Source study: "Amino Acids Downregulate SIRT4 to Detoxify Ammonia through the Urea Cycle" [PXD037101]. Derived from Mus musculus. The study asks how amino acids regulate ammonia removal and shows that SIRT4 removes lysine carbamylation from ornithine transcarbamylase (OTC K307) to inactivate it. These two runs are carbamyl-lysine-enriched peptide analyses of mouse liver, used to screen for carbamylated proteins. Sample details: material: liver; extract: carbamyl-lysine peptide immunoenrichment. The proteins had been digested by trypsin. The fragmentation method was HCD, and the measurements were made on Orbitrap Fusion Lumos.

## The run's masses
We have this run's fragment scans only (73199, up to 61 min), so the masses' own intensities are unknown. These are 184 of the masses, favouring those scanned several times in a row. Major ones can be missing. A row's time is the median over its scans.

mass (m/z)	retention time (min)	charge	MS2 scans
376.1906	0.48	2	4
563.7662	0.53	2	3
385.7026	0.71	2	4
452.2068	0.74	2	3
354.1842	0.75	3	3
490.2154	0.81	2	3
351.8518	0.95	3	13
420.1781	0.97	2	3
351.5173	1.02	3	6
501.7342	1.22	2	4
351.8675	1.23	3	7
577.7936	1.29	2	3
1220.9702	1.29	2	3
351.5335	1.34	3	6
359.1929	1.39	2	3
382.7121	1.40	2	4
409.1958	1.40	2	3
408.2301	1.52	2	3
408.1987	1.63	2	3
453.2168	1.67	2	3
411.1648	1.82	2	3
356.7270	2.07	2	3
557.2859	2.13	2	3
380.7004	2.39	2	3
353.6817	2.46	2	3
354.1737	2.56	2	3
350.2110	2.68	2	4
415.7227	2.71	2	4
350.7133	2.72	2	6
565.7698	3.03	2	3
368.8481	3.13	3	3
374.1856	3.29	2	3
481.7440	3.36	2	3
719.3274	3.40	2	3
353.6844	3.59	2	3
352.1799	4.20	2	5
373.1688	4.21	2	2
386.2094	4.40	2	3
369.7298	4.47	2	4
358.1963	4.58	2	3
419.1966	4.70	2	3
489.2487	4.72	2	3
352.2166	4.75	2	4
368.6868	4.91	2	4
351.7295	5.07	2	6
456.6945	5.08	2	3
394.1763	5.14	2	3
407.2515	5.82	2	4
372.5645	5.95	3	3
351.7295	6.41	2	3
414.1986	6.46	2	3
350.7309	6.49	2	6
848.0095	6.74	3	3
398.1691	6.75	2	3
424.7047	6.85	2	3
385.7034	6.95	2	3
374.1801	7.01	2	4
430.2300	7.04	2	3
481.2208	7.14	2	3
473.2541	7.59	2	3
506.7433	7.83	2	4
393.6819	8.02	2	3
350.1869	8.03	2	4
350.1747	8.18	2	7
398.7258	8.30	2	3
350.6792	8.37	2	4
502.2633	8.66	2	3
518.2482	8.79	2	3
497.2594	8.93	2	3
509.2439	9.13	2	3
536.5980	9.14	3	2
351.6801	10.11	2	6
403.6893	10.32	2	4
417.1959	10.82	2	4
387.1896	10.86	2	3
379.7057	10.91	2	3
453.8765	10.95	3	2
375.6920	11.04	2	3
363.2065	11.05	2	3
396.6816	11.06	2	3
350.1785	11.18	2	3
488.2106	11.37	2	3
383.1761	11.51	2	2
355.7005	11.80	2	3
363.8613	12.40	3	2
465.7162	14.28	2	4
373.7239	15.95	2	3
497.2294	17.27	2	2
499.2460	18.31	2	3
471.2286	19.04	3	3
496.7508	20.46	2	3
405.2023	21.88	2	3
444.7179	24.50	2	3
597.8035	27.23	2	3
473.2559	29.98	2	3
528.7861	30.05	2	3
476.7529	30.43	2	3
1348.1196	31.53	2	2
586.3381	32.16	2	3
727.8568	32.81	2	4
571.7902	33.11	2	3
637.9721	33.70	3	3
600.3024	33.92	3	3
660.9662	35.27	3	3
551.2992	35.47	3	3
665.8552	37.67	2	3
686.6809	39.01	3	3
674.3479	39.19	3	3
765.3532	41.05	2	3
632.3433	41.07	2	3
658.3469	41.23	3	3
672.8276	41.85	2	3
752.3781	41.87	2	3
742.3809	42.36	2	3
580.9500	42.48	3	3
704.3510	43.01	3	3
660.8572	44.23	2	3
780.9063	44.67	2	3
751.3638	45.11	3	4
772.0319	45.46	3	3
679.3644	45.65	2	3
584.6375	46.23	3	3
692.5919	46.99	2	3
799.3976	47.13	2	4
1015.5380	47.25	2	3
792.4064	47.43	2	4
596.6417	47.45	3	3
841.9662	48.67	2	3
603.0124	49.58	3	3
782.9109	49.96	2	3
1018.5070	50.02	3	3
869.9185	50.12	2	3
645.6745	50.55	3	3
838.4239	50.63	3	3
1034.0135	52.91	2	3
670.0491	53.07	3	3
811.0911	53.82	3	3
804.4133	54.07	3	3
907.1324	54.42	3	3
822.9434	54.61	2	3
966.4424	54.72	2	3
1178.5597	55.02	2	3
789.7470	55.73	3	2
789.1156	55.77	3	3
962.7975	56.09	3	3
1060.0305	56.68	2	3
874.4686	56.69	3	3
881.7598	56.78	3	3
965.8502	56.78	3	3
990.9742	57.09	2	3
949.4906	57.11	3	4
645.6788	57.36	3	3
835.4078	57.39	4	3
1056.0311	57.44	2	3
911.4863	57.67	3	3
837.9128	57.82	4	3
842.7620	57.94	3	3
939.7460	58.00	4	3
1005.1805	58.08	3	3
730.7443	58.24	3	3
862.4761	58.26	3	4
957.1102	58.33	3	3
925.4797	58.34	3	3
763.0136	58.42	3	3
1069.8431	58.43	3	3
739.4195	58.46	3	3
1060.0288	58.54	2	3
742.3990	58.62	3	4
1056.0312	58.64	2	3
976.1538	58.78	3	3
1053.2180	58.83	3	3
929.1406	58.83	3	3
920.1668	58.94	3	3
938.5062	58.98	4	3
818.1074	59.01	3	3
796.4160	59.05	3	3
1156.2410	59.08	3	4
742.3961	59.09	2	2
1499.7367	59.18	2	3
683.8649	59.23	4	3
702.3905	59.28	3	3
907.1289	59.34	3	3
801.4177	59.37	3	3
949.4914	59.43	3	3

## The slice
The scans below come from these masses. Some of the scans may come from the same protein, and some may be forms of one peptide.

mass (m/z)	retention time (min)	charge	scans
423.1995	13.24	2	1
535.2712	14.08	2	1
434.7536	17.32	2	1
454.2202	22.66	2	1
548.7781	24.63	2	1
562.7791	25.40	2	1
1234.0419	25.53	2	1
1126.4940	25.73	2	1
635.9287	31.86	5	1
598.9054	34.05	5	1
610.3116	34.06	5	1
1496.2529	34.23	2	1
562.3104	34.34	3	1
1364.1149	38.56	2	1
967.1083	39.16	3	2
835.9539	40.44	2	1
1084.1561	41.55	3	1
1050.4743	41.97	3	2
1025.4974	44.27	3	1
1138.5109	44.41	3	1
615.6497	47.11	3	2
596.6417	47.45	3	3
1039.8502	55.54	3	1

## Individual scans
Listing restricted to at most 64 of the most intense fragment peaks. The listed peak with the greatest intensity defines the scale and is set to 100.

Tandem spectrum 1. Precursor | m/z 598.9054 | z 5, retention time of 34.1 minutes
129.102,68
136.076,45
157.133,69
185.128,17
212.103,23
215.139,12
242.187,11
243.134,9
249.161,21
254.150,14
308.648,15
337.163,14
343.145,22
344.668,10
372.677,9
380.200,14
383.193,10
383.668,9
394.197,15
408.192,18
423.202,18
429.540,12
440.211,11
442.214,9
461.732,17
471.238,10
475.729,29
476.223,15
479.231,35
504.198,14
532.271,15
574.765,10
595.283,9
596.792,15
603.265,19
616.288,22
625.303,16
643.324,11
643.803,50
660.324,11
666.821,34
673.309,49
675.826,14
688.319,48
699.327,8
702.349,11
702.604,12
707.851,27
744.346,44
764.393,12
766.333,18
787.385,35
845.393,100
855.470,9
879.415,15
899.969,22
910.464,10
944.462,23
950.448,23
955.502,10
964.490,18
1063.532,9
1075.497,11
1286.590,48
Best candidate: ALNDHHVYLEGTLLKPNMVTAGHAC[Carbamidomethyl]TK (confidence 0.99)
Marked peaks:
mz,ion
408.192,y3
479.231,y4
616.288,y5
308.648,y5^2+
673.309,y6
337.163,y6^2+
744.346,y7
372.677,y7^2+
845.393,y8
423.202,y8^2+
944.462,y9
1075.497,y10
1286.590,y12
643.803,y12^2+
429.540,y12^3+
707.851,y13^2+
764.393,y14^2+
899.969,y17^2+
964.490,y18^2+
643.324,y18^3+
185.128,b2
688.319,b6
787.385,b7
394.197,b7^2+
950.448,b8
475.729,b8^2+
1063.532,b9
532.271,b9^2+
596.792,b10^2+
625.303,b11^2+
675.826,b12^2+
129.102,y1-18
666.821,b12-18^2+
157.133,a2
660.324,a6
212.103,int(PN)
215.139,int(TL)
242.187,int(LK)
243.134,int(LE)
343.145,int(PNM)
442.214,int(PNMV)
471.238,int(KPNM)
504.198,int(NDHH)
136.076,Y immonium

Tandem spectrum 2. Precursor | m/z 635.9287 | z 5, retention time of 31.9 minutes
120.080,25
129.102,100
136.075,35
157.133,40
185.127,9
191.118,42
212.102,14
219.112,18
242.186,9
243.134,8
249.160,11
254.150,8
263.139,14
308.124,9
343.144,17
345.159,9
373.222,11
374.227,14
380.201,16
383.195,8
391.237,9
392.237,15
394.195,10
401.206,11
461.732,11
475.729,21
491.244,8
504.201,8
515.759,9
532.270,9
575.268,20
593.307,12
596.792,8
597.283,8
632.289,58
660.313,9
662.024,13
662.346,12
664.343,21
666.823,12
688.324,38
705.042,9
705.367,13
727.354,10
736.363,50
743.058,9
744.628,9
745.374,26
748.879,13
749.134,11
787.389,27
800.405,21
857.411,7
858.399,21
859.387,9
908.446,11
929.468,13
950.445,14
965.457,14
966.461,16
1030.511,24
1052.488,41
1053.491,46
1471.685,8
Best candidate: ALNDHHVYLEGTLLKPNMVTAGHAC[Carbamidomethyl]TK[Carbamidomethyl]K (confidence 0.40); else anything else (confidence 0.60)
Marked peaks:
mz,ion
593.307,y4
664.343,y5
401.206,y6^2+
929.468,y8
1030.511,y9
515.759,y9^2+
1471.685,y13
736.363,y13^2+
491.244,y13^3+
800.405,y14^2+
662.024,y18^3+
705.042,y19^3+
185.127,b2
688.324,b6
787.389,b7
394.195,b7^2+
950.445,b8
475.729,b8^2+
532.270,b9^2+
596.792,b10^2+
129.102,y1-18
727.354,y13-18^2+
666.823,b12-18^2+
157.133,a2
343.144,int(PNM)
345.159,int(NMV)
136.075,Y immonium

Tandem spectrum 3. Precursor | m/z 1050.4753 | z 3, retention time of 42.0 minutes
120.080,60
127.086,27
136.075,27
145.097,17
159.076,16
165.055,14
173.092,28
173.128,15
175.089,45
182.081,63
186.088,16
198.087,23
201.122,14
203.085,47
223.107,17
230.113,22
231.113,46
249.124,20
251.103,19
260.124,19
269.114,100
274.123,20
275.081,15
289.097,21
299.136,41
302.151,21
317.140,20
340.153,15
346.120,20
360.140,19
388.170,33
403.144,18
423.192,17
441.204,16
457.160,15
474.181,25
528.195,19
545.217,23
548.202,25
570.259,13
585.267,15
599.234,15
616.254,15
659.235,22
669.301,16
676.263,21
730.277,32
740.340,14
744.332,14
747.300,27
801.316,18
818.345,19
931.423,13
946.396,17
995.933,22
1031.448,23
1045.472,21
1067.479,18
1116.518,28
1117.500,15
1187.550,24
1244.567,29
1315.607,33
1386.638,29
Best candidate: AMANC[Carbamidomethyl]QAAQGQYVHTGSSGAAATQSLFTASY (confidence 0.90)
Marked peaks:
mz,ion
182.081,y1
269.114,y2
340.153,y3
441.204,y4
203.085,b2
274.123,b3
388.170,b4
548.202,b5
676.263,b6
747.300,b7
818.345,b8
946.396,b9
995.933,b20^2+
1031.448,b21^2+
1117.500,b23^2+
251.103,y2-18
423.192,y4-18
570.259,y5-18
659.235,b6-17
730.277,b7-17
801.316,b8-17
175.089,a2
145.097,int(AT-28)
173.092,int(AT)
186.088,int(AN)
230.113,int(TQ)
231.113,int(FT-18)
249.124,int(FT)
260.124,int(TAS)
275.081,int(NC[Carbamidomethyl])
289.097,int(C[Carbamidomethyl]Q)
346.120,int(ANC[Carbamidomethyl])
403.144,int(NC[Carbamidomethyl]Q)
474.181,int(ANC[Carbamidomethyl]Q)
120.080,F immonium
136.075,Y immonium

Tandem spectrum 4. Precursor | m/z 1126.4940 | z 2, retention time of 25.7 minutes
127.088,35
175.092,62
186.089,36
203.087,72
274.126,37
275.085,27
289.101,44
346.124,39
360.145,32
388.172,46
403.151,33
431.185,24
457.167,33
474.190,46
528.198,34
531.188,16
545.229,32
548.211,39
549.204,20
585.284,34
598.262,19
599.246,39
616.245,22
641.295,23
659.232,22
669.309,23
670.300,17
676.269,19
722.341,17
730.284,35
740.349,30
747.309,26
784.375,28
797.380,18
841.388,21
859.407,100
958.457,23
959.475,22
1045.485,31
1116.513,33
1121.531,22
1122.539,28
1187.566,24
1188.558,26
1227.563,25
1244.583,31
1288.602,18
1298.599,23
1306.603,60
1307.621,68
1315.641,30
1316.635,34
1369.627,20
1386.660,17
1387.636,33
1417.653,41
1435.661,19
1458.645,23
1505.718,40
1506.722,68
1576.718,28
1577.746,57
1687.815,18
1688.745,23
Against scan 3, the neutral mass is about 897.43 Da lighter. Recurring here: that scan's b2, b3, b4, b5, b6 and b7.
Best candidate: AMANC[Carbamidomethyl]QAAQGQYVHTGSSGAAAT (confidence 0.99)
Marked peaks:
mz,ion
722.341,y9
859.407,y10
958.457,y11
1121.531,y12
1306.603,y14
1505.718,y16
1576.718,y17
203.087,b2
274.126,b3
388.172,b4
548.211,b5
676.269,b6
747.309,b7
1688.745,b16
841.388,y10-18
1288.602,y14-18
1417.653,y15-17
1687.815,y18-17
659.232,b6-17
730.284,b7-17
175.092,a2
346.124,int(ANC[Carbamidomethyl])
1122.539,y12 iso1
1506.722,y16 iso1

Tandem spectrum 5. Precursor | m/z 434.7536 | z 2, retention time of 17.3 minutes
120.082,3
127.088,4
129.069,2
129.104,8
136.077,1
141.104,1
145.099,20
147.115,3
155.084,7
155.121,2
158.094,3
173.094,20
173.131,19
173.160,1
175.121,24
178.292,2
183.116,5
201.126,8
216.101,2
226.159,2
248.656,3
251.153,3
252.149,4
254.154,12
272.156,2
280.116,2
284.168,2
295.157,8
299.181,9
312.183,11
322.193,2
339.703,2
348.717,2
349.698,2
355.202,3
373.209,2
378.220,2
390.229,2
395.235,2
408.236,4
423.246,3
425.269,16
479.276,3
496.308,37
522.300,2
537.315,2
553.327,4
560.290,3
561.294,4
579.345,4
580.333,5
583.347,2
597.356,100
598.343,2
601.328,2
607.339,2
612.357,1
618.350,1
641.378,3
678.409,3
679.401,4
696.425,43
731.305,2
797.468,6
Best candidate: ATVTALHR (confidence 0.99)
Marked peaks:
mz,ion
175.121,y1
312.183,y2
425.269,y3
496.308,y4
248.656,y4^2+
597.356,y5
299.181,y5^2+
696.425,y6
348.717,y6^2+
797.468,y7
173.094,b2
373.209,b4
158.094,y1-17
295.157,y2-17
408.236,y3-17
479.276,y4-17
579.345,y5-18
580.333,y5-17
678.409,y6-18
679.401,y6-17
390.229,y7-18^2+
155.084,b2-18
254.154,b3-18
355.202,b4-18
145.099,a2
173.131,int(TV-28)
183.116,int(TV-18)
201.126,int(TV)
251.153,int(LH)
322.193,int(ALH)

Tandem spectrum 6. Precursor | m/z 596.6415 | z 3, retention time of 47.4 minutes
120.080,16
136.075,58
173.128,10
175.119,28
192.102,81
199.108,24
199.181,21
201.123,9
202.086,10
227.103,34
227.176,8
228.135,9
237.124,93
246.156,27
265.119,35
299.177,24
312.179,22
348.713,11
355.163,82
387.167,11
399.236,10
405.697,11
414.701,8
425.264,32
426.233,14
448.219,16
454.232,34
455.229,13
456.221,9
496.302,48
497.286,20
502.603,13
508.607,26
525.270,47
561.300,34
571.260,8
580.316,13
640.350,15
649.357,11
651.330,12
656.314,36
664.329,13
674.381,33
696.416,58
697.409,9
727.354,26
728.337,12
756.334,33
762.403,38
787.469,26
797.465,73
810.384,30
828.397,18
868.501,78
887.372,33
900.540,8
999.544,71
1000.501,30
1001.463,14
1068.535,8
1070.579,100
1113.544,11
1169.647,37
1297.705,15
Relative to scan 5, this peptide measures about 919.41 Da heavier. Shared peaks include scan 5's y1, y2, y3, y4, y5^2+, y6, y6^2+ and y7.
Best candidate: YTPEQVAMATVTALHR (confidence 0.99)
Marked peaks:
mz,ion
175.119,y1
312.179,y2
425.264,y3
496.302,y4
299.177,y5^2+
696.416,y6
348.713,y6^2+
797.465,y7
399.236,y7^2+
868.501,y8
999.544,y9
1070.579,y10
1169.647,y11
1297.705,y12
649.357,y12^2+
762.403,y14^2+
508.607,y14^3+
265.119,b2
580.316,y5-17
640.350,y12-18^2+
237.124,a2
173.128,int(TV-28)
199.108,int(TP)
201.123,int(TV)
227.103,int(PE)
228.135,int(QV)
355.163,int(PEQ)
454.232,int(PEQV)
525.270,int(PEQVA)
136.075,Y immonium

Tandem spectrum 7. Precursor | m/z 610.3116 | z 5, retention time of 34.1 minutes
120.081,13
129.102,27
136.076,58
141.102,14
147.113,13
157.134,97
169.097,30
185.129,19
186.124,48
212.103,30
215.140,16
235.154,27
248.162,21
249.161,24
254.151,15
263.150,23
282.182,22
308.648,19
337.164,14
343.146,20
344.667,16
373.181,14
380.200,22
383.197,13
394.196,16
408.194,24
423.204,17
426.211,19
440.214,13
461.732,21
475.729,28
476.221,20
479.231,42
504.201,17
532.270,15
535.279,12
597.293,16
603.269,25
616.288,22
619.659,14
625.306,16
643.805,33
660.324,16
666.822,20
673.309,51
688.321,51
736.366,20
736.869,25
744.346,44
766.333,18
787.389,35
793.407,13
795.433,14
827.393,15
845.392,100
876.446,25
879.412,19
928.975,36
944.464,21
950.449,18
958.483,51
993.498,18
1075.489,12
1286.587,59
Relative to scan 1, this peptide measures about 57.03 Da heavier. Recurring here: that scan's y6^2+, y7, y8, y8^2+, y9, y10, y12 and y12^2+. Moved by the same mass, divided by the ion's charge: that scan's y13^2+ to 736.366.
Best candidate: ALNDHHVYLEGTLLK[Carbamidomethyl]PNMVTAGHAC[Carbamidomethyl]TK (confidence 0.90)
Marked peaks:
mz,ion
147.113,y1
248.162,y2
408.194,y3
479.231,y4
616.288,y5
308.648,y5^2+
673.309,y6
337.164,y6^2+
744.346,y7
845.392,y8
423.204,y8^2+
944.464,y9
1075.489,y10
1286.587,y12
643.805,y12^2+
736.366,y13^2+
185.129,b2
688.321,b6
344.667,b6^2+
787.389,b7
394.196,b7^2+
950.449,b8
475.729,b8^2+
532.270,b9^2+
625.306,b11^2+
129.102,y1-18
827.393,y8-18
666.822,b12-18^2+
157.134,a2
660.324,a6
212.103,int(PN)
215.140,int(TL)
343.146,int(PNM)
136.076,Y immonium
736.869,y13^2+ iso1

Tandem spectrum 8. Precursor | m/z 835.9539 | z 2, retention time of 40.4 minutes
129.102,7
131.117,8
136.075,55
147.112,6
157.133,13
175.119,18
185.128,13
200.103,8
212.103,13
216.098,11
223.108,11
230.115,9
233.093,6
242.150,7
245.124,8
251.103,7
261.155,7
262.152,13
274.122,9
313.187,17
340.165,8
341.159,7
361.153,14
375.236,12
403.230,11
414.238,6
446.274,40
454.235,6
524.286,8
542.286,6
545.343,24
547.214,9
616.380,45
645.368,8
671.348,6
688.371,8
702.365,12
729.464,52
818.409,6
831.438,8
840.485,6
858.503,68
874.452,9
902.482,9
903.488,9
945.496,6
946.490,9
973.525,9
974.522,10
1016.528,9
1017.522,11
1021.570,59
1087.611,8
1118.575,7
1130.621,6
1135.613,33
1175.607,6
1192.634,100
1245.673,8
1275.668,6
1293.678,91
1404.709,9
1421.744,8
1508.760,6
Best candidate: ALQASALAAWGGK[Carbamyl]AANK (confidence 0.40); else anything else (confidence 0.60)
Marked peaks:
mz,ion
147.112,y1
261.155,y2
403.230,y4
688.371,y7
874.452,y8
945.496,y9
1016.528,y10
185.128,b2
313.187,b3
542.286,b6
129.102,y1-18
671.348,y7-17
454.235,b5-17
524.286,b6-18
157.133,a2

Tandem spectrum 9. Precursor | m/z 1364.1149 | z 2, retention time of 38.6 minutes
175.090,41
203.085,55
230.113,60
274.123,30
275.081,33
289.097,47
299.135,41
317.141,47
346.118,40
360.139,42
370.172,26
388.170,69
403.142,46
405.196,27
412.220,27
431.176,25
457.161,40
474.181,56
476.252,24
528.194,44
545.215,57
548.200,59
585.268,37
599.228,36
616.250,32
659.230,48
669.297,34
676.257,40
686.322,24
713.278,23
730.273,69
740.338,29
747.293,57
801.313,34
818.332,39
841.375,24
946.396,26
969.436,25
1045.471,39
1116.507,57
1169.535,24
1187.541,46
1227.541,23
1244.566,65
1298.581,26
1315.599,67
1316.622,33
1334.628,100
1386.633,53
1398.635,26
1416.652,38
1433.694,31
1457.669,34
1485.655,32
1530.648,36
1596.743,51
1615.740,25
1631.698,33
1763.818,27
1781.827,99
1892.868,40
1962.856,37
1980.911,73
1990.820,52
Compared with scan 3, the neutral mass is about 422.19 Da lighter. The peaks in common include that scan's b2, b3, b4, b5, b6, b7, b8 and b9.
Best candidate: AMANC[Carbamidomethyl]QAAQGQYVHTGSSGAAATQSLF (confidence 0.99)
Marked peaks:
mz,ion
1334.628,y14
1433.694,y15
1596.743,y16
1781.827,y18
1980.911,y20
1227.541,y24^2+
203.085,b2
274.123,b3
388.170,b4
548.200,b5
676.257,b6
747.293,b7
818.332,b8
946.396,b9
1530.648,b14
1631.698,b15
1990.820,b20
476.252,y4-18
1316.622,y14-18
1416.652,y15-17
1763.818,y18-18
1892.868,y19-17
659.230,b6-17
730.273,b7-17
801.313,b8-17
175.090,a2
1962.856,a20
230.113,int(TQ)
275.081,int(NC[Carbamidomethyl])
289.097,int(C[Carbamidomethyl]Q)
346.118,int(ANC[Carbamidomethyl])

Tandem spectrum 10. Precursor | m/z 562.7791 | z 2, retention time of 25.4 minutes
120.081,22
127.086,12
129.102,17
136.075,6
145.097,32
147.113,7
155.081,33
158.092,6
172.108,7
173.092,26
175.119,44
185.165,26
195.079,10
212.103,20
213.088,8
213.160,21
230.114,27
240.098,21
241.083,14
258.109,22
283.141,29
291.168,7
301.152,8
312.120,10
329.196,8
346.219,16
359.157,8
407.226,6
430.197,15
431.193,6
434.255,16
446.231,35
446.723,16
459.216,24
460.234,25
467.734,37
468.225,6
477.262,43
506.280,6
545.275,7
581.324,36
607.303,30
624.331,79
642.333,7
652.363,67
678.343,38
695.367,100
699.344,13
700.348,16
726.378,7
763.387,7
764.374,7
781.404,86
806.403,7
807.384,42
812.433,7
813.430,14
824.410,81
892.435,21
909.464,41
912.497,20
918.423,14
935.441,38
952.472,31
Best candidate: ATQEAFMK[Carbamyl]R (confidence 0.90)
Marked peaks:
mz,ion
175.119,y1
346.219,y2
477.262,y3
624.331,y4
695.367,y5
824.410,y6
952.472,y7
173.092,b2
301.152,b3
430.197,b4
158.092,y1-17
329.196,y2-17
460.234,y3-17
607.303,y4-17
678.343,y5-17
806.403,y6-18
807.384,y6-17
935.441,y7-17
467.734,y7-18^2+
468.225,y7-17^2+
155.081,b2-18
283.141,b3-18
145.097,a2
212.103,int(TQ-18)
230.114,int(TQ)
240.098,int(QE-18)
258.109,int(QE)
359.157,int(TQE)
120.081,F immonium

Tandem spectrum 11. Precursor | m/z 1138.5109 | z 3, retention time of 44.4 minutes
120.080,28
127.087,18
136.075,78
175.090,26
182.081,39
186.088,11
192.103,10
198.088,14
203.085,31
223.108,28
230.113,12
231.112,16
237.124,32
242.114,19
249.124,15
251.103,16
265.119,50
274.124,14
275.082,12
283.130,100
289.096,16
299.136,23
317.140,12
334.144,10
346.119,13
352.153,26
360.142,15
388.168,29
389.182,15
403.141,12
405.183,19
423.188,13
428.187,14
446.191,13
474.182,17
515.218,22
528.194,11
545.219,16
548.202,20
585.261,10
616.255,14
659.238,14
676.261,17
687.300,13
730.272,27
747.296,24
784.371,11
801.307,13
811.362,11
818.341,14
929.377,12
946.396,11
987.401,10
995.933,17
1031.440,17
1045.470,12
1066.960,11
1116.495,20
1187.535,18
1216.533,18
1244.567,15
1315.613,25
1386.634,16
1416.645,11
Compared with scan 3, the neutral mass is about 264.11 Da heavier. Recurring here: that scan's b5, b6, b7, b8, b9, b20^2+, b21^2+ and y1.
Best candidate: AMANC[Carbamidomethyl]QAAQGQYVHTGSSGAAATQSLFTASYTY (confidence 0.90)
Marked peaks:
mz,ion
182.081,y1
283.130,y2
446.191,y3
203.085,b2
274.124,b3
388.168,b4
548.202,b5
676.261,b6
747.296,b7
818.341,b8
946.396,b9
995.933,b20^2+
1031.440,b21^2+
1066.960,b22^2+
265.119,y2-18
428.187,y3-18
515.218,y4-18
687.300,y6-18
659.238,b6-17
730.272,b7-17
801.307,b8-17
929.377,b9-17
987.401,b20-17^2+
1216.533,b25-17^2+
175.090,a2
186.088,int(AN)
223.108,int(SY-28)
230.113,int(TQ)
231.112,int(FT-18)
249.124,int(FT)
251.103,int(SY)
275.082,int(NC[Carbamidomethyl])
289.096,int(C[Carbamidomethyl]Q)
334.144,int(SYT-18)
346.119,int(ANC[Carbamidomethyl])
352.153,int(SYT)
403.141,int(NC[Carbamidomethyl]Q)
423.188,int(TASY)
474.182,int(ANC[Carbamidomethyl]Q)
120.080,F immonium
136.075,Y immonium

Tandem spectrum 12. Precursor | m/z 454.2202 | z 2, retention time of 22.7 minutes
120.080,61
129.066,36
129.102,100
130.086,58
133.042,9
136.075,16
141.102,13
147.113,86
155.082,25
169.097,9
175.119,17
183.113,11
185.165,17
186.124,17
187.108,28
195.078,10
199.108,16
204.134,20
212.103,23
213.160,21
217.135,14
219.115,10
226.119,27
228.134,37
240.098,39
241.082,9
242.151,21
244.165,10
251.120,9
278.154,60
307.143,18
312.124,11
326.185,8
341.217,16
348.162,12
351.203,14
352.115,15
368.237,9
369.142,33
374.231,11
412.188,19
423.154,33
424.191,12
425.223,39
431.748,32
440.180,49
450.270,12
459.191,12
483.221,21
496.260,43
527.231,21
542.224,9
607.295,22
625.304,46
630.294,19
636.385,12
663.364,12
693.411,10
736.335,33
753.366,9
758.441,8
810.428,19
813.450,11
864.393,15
Best candidate: AT[Dehydrated]QEAFMK (confidence 0.90)
Marked peaks:
mz,ion
147.113,y1
278.154,y2
425.223,y3
496.260,y4
625.304,y5
753.366,y6
155.082,b2
412.188,b4
483.221,b5
630.294,b6
129.102,y1-18
130.086,y1-17
607.295,y5-18
736.335,y6-17
120.080,F immonium

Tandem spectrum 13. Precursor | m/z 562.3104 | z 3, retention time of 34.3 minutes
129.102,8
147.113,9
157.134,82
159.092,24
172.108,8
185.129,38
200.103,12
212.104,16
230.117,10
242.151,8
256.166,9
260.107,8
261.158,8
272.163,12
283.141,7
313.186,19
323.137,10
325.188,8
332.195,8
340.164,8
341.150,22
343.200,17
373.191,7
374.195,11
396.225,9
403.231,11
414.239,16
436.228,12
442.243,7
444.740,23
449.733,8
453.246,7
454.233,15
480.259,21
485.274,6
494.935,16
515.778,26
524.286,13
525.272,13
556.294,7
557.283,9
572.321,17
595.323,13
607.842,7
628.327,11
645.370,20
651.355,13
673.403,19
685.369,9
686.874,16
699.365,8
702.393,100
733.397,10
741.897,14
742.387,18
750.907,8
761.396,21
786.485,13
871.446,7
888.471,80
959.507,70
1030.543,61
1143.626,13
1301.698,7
Best candidate: ALQASALAAWGGK[Carbamidomethyl]AANK (confidence 0.75); else anything else (confidence 0.25)
Marked peaks:
mz,ion
147.113,y1
261.158,y2
332.195,y3
403.231,y4
645.370,y6
702.393,y7
888.471,y8
444.740,y8^2+
959.507,y9
480.259,y9^2+
1030.543,y10
515.778,y10^2+
1143.626,y11
572.321,y11^2+
607.842,y12^2+
1301.698,y13
651.355,y13^2+
686.874,y14^2+
750.907,y15^2+
185.129,b2
313.186,b3
129.102,y1-18
685.369,y7-17
871.446,y8-17
436.228,y8-17^2+
741.897,y15-18^2+
742.387,y15-17^2+
453.246,b5-18
454.233,b5-17
524.286,b6-18
525.272,b6-17
761.396,b16-17^2+
157.134,a2
172.108,int(QA-28)
200.103,int(QA)
212.104,int(ASA-18)
230.117,int(ASA)
242.151,int(LQ)
256.166,int(ALA)
272.163,int(SAL)
343.200,int(ASAL)
442.243,int(LAAW)
159.092,W immonium

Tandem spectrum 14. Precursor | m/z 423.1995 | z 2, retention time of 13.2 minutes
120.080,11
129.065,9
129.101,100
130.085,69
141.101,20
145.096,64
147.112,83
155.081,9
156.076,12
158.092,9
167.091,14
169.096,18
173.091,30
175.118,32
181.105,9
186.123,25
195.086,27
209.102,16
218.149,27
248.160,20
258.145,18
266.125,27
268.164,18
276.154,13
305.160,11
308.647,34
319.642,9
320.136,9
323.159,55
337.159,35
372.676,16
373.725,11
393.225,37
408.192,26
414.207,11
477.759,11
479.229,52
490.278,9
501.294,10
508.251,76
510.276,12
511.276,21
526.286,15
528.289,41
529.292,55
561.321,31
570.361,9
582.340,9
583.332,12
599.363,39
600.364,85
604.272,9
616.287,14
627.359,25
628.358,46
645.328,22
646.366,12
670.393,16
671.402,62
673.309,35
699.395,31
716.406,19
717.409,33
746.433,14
Relative to scan 1, this peptide measures about 2145.11 Da lighter. Recurring here: scan 1's y3, y4, y5, y5^2+, y6, y6^2+ and y7^2+.
Best candidate: TAGHAC[Carbamidomethyl]TK (confidence 0.99)
Marked peaks:
mz,ion
147.112,y1
248.160,y2
408.192,y3
479.229,y4
616.287,y5
308.647,y5^2+
673.309,y6
337.159,y6^2+
372.676,y7^2+
173.091,b2
129.101,y1-18
130.085,y1-17
155.081,b2-18
145.096,a2
266.125,int(AGH)

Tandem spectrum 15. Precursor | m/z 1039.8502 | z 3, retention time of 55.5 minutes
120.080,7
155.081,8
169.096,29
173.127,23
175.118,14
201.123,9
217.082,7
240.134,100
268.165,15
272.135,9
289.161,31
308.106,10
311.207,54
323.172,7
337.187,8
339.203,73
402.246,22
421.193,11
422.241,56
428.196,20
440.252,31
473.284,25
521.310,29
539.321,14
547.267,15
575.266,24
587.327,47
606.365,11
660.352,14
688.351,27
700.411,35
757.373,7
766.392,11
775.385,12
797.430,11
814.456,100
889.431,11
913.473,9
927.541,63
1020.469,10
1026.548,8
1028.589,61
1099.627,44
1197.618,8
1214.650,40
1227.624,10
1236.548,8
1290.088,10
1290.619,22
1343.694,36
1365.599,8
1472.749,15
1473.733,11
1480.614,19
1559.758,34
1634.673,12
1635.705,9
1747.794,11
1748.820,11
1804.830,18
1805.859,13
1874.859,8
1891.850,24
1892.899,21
Best candidate: TVPAAVPGIC[Carbamidomethyl]FLSGGMSEEDATLNLNAINR (confidence 0.99)
Marked peaks:
mz,ion
175.118,y1
289.161,y2
402.246,y3
473.284,y4
587.327,y5
700.411,y6
814.456,y7
927.541,y8
1028.589,y9
1099.627,y10
1214.650,y11
1343.694,y12
1472.749,y13
1559.758,y14
1804.830,y17
1891.850,y18
201.123,b2
440.252,b5
539.321,b6
272.135,y2-17
797.430,y7-17
1197.618,y11-17
1874.859,y18-17
422.241,b5-18
521.310,b6-18
173.127,a2
155.081,int(PG)
169.096,int(PA)
217.082,int(SE)
240.134,int(PAA)
268.165,int(VPA)
308.106,int(C[Carbamidomethyl]F)
339.203,int(VPAA)
421.193,int(IC[Carbamidomethyl]F)
428.196,int(PGIC[Carbamidomethyl])
575.266,int(PGIC[Carbamidomethyl]F)
688.351,int(PGIC[Carbamidomethyl]FL)
120.080,F immonium

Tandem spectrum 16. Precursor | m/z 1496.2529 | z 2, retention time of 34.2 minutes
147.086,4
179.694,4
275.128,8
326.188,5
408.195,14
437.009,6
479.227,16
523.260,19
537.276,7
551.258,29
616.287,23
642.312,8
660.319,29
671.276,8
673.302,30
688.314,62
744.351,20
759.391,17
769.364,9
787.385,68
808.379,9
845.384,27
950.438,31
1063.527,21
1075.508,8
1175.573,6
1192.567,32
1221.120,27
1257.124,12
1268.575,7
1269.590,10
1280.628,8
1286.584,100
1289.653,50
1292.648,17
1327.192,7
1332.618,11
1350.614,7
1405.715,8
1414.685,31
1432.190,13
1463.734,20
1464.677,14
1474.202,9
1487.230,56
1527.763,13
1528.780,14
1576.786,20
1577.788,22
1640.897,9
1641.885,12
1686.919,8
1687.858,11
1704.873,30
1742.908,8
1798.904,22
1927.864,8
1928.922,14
Best candidate: ALNDHHVYLEGTLLKPNMVTAGHAC[Carbamidomethyl]TK as its M+1 isotope (confidence 0.99)
Marked peaks:
mz,ion
408.195,y3
479.227,y4
616.287,y5
673.302,y6
744.351,y7
845.384,y8
1075.508,y10
1286.584,y12
1414.685,y13
1527.763,y14
1798.904,y17
551.258,b5
688.314,b6
787.385,b7
950.438,b8
1063.527,b9
1192.567,b10
1350.614,b12
1463.734,b13
1576.786,b14
1704.873,b15
1268.575,y12-18
1269.590,y12-17
1280.628,y23-17^2+
671.276,b6-17
769.364,b7-18
1332.618,b12-18
1686.919,b15-18
1687.858,b15-17
523.260,a5
660.319,a6
1487.230,precursor-17^2+
1577.788,b14 iso1

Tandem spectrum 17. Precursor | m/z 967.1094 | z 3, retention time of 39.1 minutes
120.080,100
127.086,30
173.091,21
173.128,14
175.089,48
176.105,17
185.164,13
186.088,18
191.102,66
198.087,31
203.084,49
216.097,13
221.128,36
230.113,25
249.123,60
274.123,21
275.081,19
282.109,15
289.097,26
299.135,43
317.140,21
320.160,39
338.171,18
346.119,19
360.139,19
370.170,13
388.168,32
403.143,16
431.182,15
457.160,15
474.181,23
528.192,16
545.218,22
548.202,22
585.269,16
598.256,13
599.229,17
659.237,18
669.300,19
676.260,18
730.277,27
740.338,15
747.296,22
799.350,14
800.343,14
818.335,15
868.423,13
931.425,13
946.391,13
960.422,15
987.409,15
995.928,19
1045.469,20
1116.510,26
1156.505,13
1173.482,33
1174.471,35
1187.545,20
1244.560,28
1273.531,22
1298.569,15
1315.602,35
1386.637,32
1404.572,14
Compared with scan 9, this peptide measures about 172.09 Da heavier. The peaks in common include that scan's b2, b3, b4, b5, b6, b7, b8 and b9.
Best candidate: AMANC[Carbamidomethyl]QAAQGQYVHTGSSGAAATQSLFTA (confidence 0.90)
Marked peaks:
mz,ion
191.102,y2
338.171,y3
203.084,b2
274.123,b3
388.168,b4
548.202,b5
676.260,b6
747.296,b7
818.335,b8
946.391,b9
960.422,b19^2+
995.928,b20^2+
173.091,y2-18
320.160,y3-18
659.237,b6-17
730.277,b7-17
987.409,b20-17^2+
175.089,a2
198.087,int(SGA-18)
216.097,int(SGA)
346.119,int(ANC[Carbamidomethyl])
360.139,int(C[Carbamidomethyl]QA)
403.143,int(NC[Carbamidomethyl]Q)
474.181,int(ANC[Carbamidomethyl]Q)
120.080,F immonium

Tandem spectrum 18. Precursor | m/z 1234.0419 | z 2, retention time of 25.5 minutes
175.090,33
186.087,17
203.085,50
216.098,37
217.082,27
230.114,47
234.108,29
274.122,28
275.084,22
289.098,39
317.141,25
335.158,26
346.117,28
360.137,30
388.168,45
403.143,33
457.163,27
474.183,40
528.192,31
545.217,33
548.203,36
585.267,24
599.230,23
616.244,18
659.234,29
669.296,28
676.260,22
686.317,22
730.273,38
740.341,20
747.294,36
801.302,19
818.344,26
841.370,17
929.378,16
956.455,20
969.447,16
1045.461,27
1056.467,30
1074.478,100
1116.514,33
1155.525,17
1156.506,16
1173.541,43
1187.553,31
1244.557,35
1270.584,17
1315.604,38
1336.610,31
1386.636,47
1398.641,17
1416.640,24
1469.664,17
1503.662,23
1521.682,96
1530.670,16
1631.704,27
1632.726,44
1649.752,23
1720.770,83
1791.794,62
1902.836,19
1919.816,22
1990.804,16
Against scan 4, the neutral mass is about 215.10 Da heavier. Recurring here: that scan's b2, b3, b4, b5, b6 and b7. Shifted by that mass: that scan's y11 to 1173.541 (y13 here), y12 to 1336.610 (y14 here), y14 to 1521.682 (y16 here), y17 to 1791.794 (y19 here).
Best candidate: AMANC[Carbamidomethyl]QAAQGQYVHTGSSGAAATQS (confidence 0.99)
Marked peaks:
mz,ion
234.108,y2
335.158,y3
1074.478,y12
1173.541,y13
1336.610,y14
1521.682,y16
1649.752,y17
1720.770,y18
1791.794,y19
203.085,b2
274.122,b3
388.168,b4
548.203,b5
676.260,b6
747.294,b7
818.344,b8
1530.670,b14
1631.704,b15
1919.816,b19
216.098,y2-18
217.082,y2-17
317.141,y3-18
1056.467,y12-18
1155.525,y13-18
1156.506,y13-17
1503.662,y16-18
1632.726,y17-17
1902.836,y20-17
659.234,b6-17
730.273,b7-17
801.302,b8-17
929.378,b9-17
175.090,a2
186.087,int(AN)
230.114,int(TQ)
289.098,int(C[Carbamidomethyl]Q)
346.117,int(ANC[Carbamidomethyl])
403.143,int(NC[Carbamidomethyl]Q)

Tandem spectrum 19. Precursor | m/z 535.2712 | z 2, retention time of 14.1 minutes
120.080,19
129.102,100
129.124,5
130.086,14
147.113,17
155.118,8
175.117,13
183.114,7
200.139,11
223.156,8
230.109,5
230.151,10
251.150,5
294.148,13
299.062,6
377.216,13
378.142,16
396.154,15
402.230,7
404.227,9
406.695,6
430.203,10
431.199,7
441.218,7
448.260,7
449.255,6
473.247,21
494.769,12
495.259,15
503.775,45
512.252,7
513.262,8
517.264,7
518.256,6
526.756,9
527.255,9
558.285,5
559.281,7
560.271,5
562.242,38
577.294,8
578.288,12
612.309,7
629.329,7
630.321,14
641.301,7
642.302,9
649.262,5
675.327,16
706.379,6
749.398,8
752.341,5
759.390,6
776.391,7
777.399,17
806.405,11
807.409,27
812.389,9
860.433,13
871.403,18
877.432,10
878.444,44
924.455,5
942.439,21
Best candidate: KATQEAFM[Oxidation]K (confidence 0.99)
Marked peaks:
mz,ion
147.113,y1
294.148,y2
441.218,y3
512.252,y4
641.301,y5
200.139,b2
558.285,b5
629.329,b6
776.391,b7
129.102,y1-18
130.086,y1-17
230.151,y2-64
377.216,y3-64
577.294,y5-64
806.405,y7-64
183.114,b2-17
526.756,precursor-17^2+
120.080,F immonium
527.255,precursor-17^2+ iso1

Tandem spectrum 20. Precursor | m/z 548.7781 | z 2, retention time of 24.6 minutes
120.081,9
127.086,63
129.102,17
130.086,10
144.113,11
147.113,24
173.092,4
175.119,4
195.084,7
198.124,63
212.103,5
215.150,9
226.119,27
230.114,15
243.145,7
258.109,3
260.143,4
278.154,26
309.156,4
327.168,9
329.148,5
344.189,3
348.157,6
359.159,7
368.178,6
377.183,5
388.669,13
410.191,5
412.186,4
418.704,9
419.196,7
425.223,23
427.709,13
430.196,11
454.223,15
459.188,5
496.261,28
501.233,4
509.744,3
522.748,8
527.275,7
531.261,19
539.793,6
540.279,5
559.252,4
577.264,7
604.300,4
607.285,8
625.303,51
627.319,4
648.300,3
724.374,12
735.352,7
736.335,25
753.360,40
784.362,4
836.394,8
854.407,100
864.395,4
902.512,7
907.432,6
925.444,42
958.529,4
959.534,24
Compared with scan 12, the neutral mass is about 189.12 Da heavier. Recurring here: that scan's y1, y2, y3, y4, y5 and y6. Moved by the same mass: that scan's b2 to 344.189 (b3 here).
Best candidate: K[Carbamyl]ATQEAFMK (confidence 0.90)
Marked peaks:
mz,ion
147.113,y1
278.154,y2
425.223,y3
496.261,y4
625.303,y5
753.360,y6
377.183,y6^2+
854.407,y7
427.709,y7^2+
925.444,y8
243.145,b2
344.189,b3
129.102,y1-18
130.086,y1-17
260.143,y2-18
607.285,y5-18
735.352,y6-18
736.335,y6-17
368.178,y6-18^2+
836.394,y7-18
418.704,y7-18^2+
419.196,y7-17^2+
907.432,y8-18
454.223,y8-18^2+
226.119,b2-17
327.168,b3-17
144.113,a1
215.150,a2
173.092,int(AT)
212.103,int(TQ-18)
230.114,int(TQ)
258.109,int(QE)
329.148,int(QEA)
348.157,int(EAF)
359.159,int(TQE)
430.196,int(ATQE)
120.081,F immonium

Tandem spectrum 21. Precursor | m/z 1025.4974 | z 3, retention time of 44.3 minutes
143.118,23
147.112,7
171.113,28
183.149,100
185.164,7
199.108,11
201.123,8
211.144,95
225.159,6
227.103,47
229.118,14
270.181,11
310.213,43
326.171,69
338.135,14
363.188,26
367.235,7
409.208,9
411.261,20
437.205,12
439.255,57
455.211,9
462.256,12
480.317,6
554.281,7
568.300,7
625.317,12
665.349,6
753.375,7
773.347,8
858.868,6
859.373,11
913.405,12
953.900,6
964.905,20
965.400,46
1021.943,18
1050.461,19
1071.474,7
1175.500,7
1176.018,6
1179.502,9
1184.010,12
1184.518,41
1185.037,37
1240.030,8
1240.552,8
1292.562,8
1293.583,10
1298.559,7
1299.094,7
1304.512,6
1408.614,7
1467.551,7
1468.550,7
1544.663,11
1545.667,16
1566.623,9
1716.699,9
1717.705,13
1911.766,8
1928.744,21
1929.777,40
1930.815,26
Best candidate: GLVPIVEPEVLPDGDHDLEHC[Carbamidomethyl]QYVSEK (confidence 0.99)
Marked peaks:
mz,ion
147.112,y1
363.188,y3
462.256,y4
625.317,y5
753.375,y6
913.405,y7
1050.461,y8
1179.502,y9
1544.663,y12
1716.699,y14
858.868,y14^2+
964.905,y16^2+
1184.010,y20^2+
171.113,b2
270.181,b3
367.235,b4
480.317,b5
1911.766,y16-17
1175.500,y20-17^2+
1240.030,y21-17^2+
143.118,a2
310.213,int(LVP)
326.171,int(VEP)
439.255,int(PIVE)
455.211,int(VEPE)
665.349,int(PIVEPE)
859.373,y14^2+ iso1
965.400,y16^2+ iso1
1545.667,y12 iso1
1717.705,y14 iso1

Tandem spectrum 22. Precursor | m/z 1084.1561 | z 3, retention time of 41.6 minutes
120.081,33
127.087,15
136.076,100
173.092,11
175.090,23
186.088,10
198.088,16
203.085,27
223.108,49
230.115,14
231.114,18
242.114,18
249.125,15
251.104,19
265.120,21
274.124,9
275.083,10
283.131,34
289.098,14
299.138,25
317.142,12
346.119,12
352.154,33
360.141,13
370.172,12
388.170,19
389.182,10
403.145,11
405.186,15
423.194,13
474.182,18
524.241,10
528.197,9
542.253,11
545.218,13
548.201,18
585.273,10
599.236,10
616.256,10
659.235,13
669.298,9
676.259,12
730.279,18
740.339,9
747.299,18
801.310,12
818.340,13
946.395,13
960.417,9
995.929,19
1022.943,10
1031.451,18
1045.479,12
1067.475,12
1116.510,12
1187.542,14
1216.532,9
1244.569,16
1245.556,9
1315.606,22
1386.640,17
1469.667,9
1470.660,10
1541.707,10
Relative to scan 3, this peptide measures about 101.04 Da heavier. The peaks in common include that scan's b4, b5, b6, b7, b8, b9, b20^2+ and b21^2+. Moved by the same mass: scan 3's y1 to 283.131 (y2 here), y4 to 542.253 (y5 here).
Best candidate: AMANC[Carbamidomethyl]QAAQGQYVHTGSSGAAATQSLFTASYT (confidence 0.90)
Marked peaks:
mz,ion
283.131,y2
542.253,y5
203.085,b2
274.124,b3
388.170,b4
548.201,b5
676.259,b6
747.299,b7
818.340,b8
946.395,b9
960.417,b19^2+
995.929,b20^2+
1031.451,b21^2+
265.120,y2-18
352.154,y3-18
423.194,y4-18
524.241,y5-18
659.235,b6-17
730.279,b7-17
801.310,b8-17
1022.943,b21-17^2+
1216.532,b25-17^2+
175.090,a2
173.092,int(AT)
186.088,int(AN)
223.108,int(SY-28)
230.115,int(TQ)
231.114,int(FT-18)
249.125,int(FT)
251.104,int(SY)
275.083,int(NC[Carbamidomethyl])
289.098,int(C[Carbamidomethyl]Q)
346.119,int(ANC[Carbamidomethyl])
403.145,int(NC[Carbamidomethyl]Q)
474.182,int(ANC[Carbamidomethyl]Q)
120.081,F immonium
136.076,Y immonium

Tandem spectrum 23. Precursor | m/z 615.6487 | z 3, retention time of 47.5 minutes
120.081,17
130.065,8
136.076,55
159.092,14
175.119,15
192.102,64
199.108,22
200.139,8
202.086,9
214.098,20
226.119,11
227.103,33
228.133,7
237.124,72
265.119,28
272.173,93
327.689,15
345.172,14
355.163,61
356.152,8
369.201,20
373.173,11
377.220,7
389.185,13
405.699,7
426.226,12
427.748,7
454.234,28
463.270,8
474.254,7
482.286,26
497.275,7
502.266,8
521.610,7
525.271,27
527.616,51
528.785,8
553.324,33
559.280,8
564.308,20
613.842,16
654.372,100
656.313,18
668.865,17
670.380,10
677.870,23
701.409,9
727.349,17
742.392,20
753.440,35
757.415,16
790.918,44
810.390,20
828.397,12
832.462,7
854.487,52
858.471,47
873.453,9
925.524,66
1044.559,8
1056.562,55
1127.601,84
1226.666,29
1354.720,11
Relative to scan 6, the neutral mass is about 57.02 Da heavier. Shared peaks include scan 6's b2 and y1. Moved by the same mass, divided by the ion's charge: scan 6's y2 to 369.201, y3 to 482.286, y4 to 553.324, y5^2+ to 327.689, y6 to 753.440.
Best candidate: YTPEQVAMATVTALH[Carbamidomethyl]R (confidence 0.90)
Marked peaks:
mz,ion
175.119,y1
369.201,y2
482.286,y3
553.324,y4
654.372,y5
327.689,y5^2+
753.440,y6
377.220,y6^2+
854.487,y7
427.748,y7^2+
925.524,y8
463.270,y8^2+
1056.562,y9
528.785,y9^2+
1127.601,y10
564.308,y10^2+
1226.666,y11
613.842,y11^2+
1354.720,y12
677.870,y12^2+
742.392,y13^2+
790.918,y14^2+
527.616,y14^3+
265.119,b2
668.865,y12-18^2+
237.124,a2
199.108,int(TP)
200.139,int(QV-28)
227.103,int(PE)
228.133,int(QV)
355.163,int(PEQ)
454.234,int(PEQV)
525.271,int(PEQVA)
656.313,int(PEQVAM)
136.076,Y immonium

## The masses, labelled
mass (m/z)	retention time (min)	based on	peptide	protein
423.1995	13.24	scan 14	TAGHAC[Carbamidomethyl]TK	Aldob
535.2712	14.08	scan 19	KATQEAFM[Oxidation]K	Aldob
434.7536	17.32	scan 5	ATVTALHR	Aldob
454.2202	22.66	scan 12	AT[Dehydrated]QEAFMK	Aldob
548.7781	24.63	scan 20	K[Carbamyl]ATQEAFMK	Aldob
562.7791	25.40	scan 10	ATQEAFMK[Carbamyl]R	Aldob
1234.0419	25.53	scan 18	AMANC[Carbamidomethyl]QAAQGQYVHTGSSGAAATQS	Aldob
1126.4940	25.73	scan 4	AMANC[Carbamidomethyl]QAAQGQYVHTGSSGAAAT	Aldob
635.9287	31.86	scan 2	ALNDHHVYLEGTLLKPNMVTAGHAC[Carbamidomethyl]TK[Carbamidomethyl]K (only a guess)	Aldob, if the peptide is right
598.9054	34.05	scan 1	ALNDHHVYLEGTLLKPNMVTAGHAC[Carbamidomethyl]TK	Aldob
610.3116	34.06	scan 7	ALNDHHVYLEGTLLK[Carbamidomethyl]PNMVTAGHAC[Carbamidomethyl]TK	Aldob
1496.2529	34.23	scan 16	ALNDHHVYLEGTLLKPNMVTAGHAC[Carbamidomethyl]TK as its M+1 isotope	Aldob
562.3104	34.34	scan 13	ALQASALAAWGGK[Carbamidomethyl]AANK (uncertain)	Aldob, if the peptide is right
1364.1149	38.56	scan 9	AMANC[Carbamidomethyl]QAAQGQYVHTGSSGAAATQSLF	Aldob
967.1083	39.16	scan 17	AMANC[Carbamidomethyl]QAAQGQYVHTGSSGAAATQSLFTA	Aldob
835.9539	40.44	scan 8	ALQASALAAWGGK[Carbamyl]AANK (only a guess)	Aldob, if the peptide is right
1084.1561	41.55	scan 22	AMANC[Carbamidomethyl]QAAQGQYVHTGSSGAAATQSLFTASYT	Aldob
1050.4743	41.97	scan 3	AMANC[Carbamidomethyl]QAAQGQYVHTGSSGAAATQSLFTASY	Aldob
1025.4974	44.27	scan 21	GLVPIVEPEVLPDGDHDLEHC[Carbamidomethyl]QYVSEK	Aldob
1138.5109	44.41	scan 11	AMANC[Carbamidomethyl]QAAQGQYVHTGSSGAAATQSLFTASYTY	Aldob
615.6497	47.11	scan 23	YTPEQVAMATVTALH[Carbamidomethyl]R	Aldob
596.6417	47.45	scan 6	YTPEQVAMATVTALHR	Aldob
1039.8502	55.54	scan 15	TVPAAVPGIC[Carbamidomethyl]FLSGGMSEEDATLNLNAINR	Aldob

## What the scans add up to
- Scans 1, 3, 4, 5, 6, 7, 9, 10, 11, 12, 14, 15, 16, 17, 18, 19, 20, 21, 22 and 23: 16 peptides of Fructose-bisphosphate aldolase B (Aldob, Q91Y97). These scans cover residues 182-208, 216-242, 244-289 and 322-364 of its 364 residues. Scans 2, 8 and 13 may belong here too.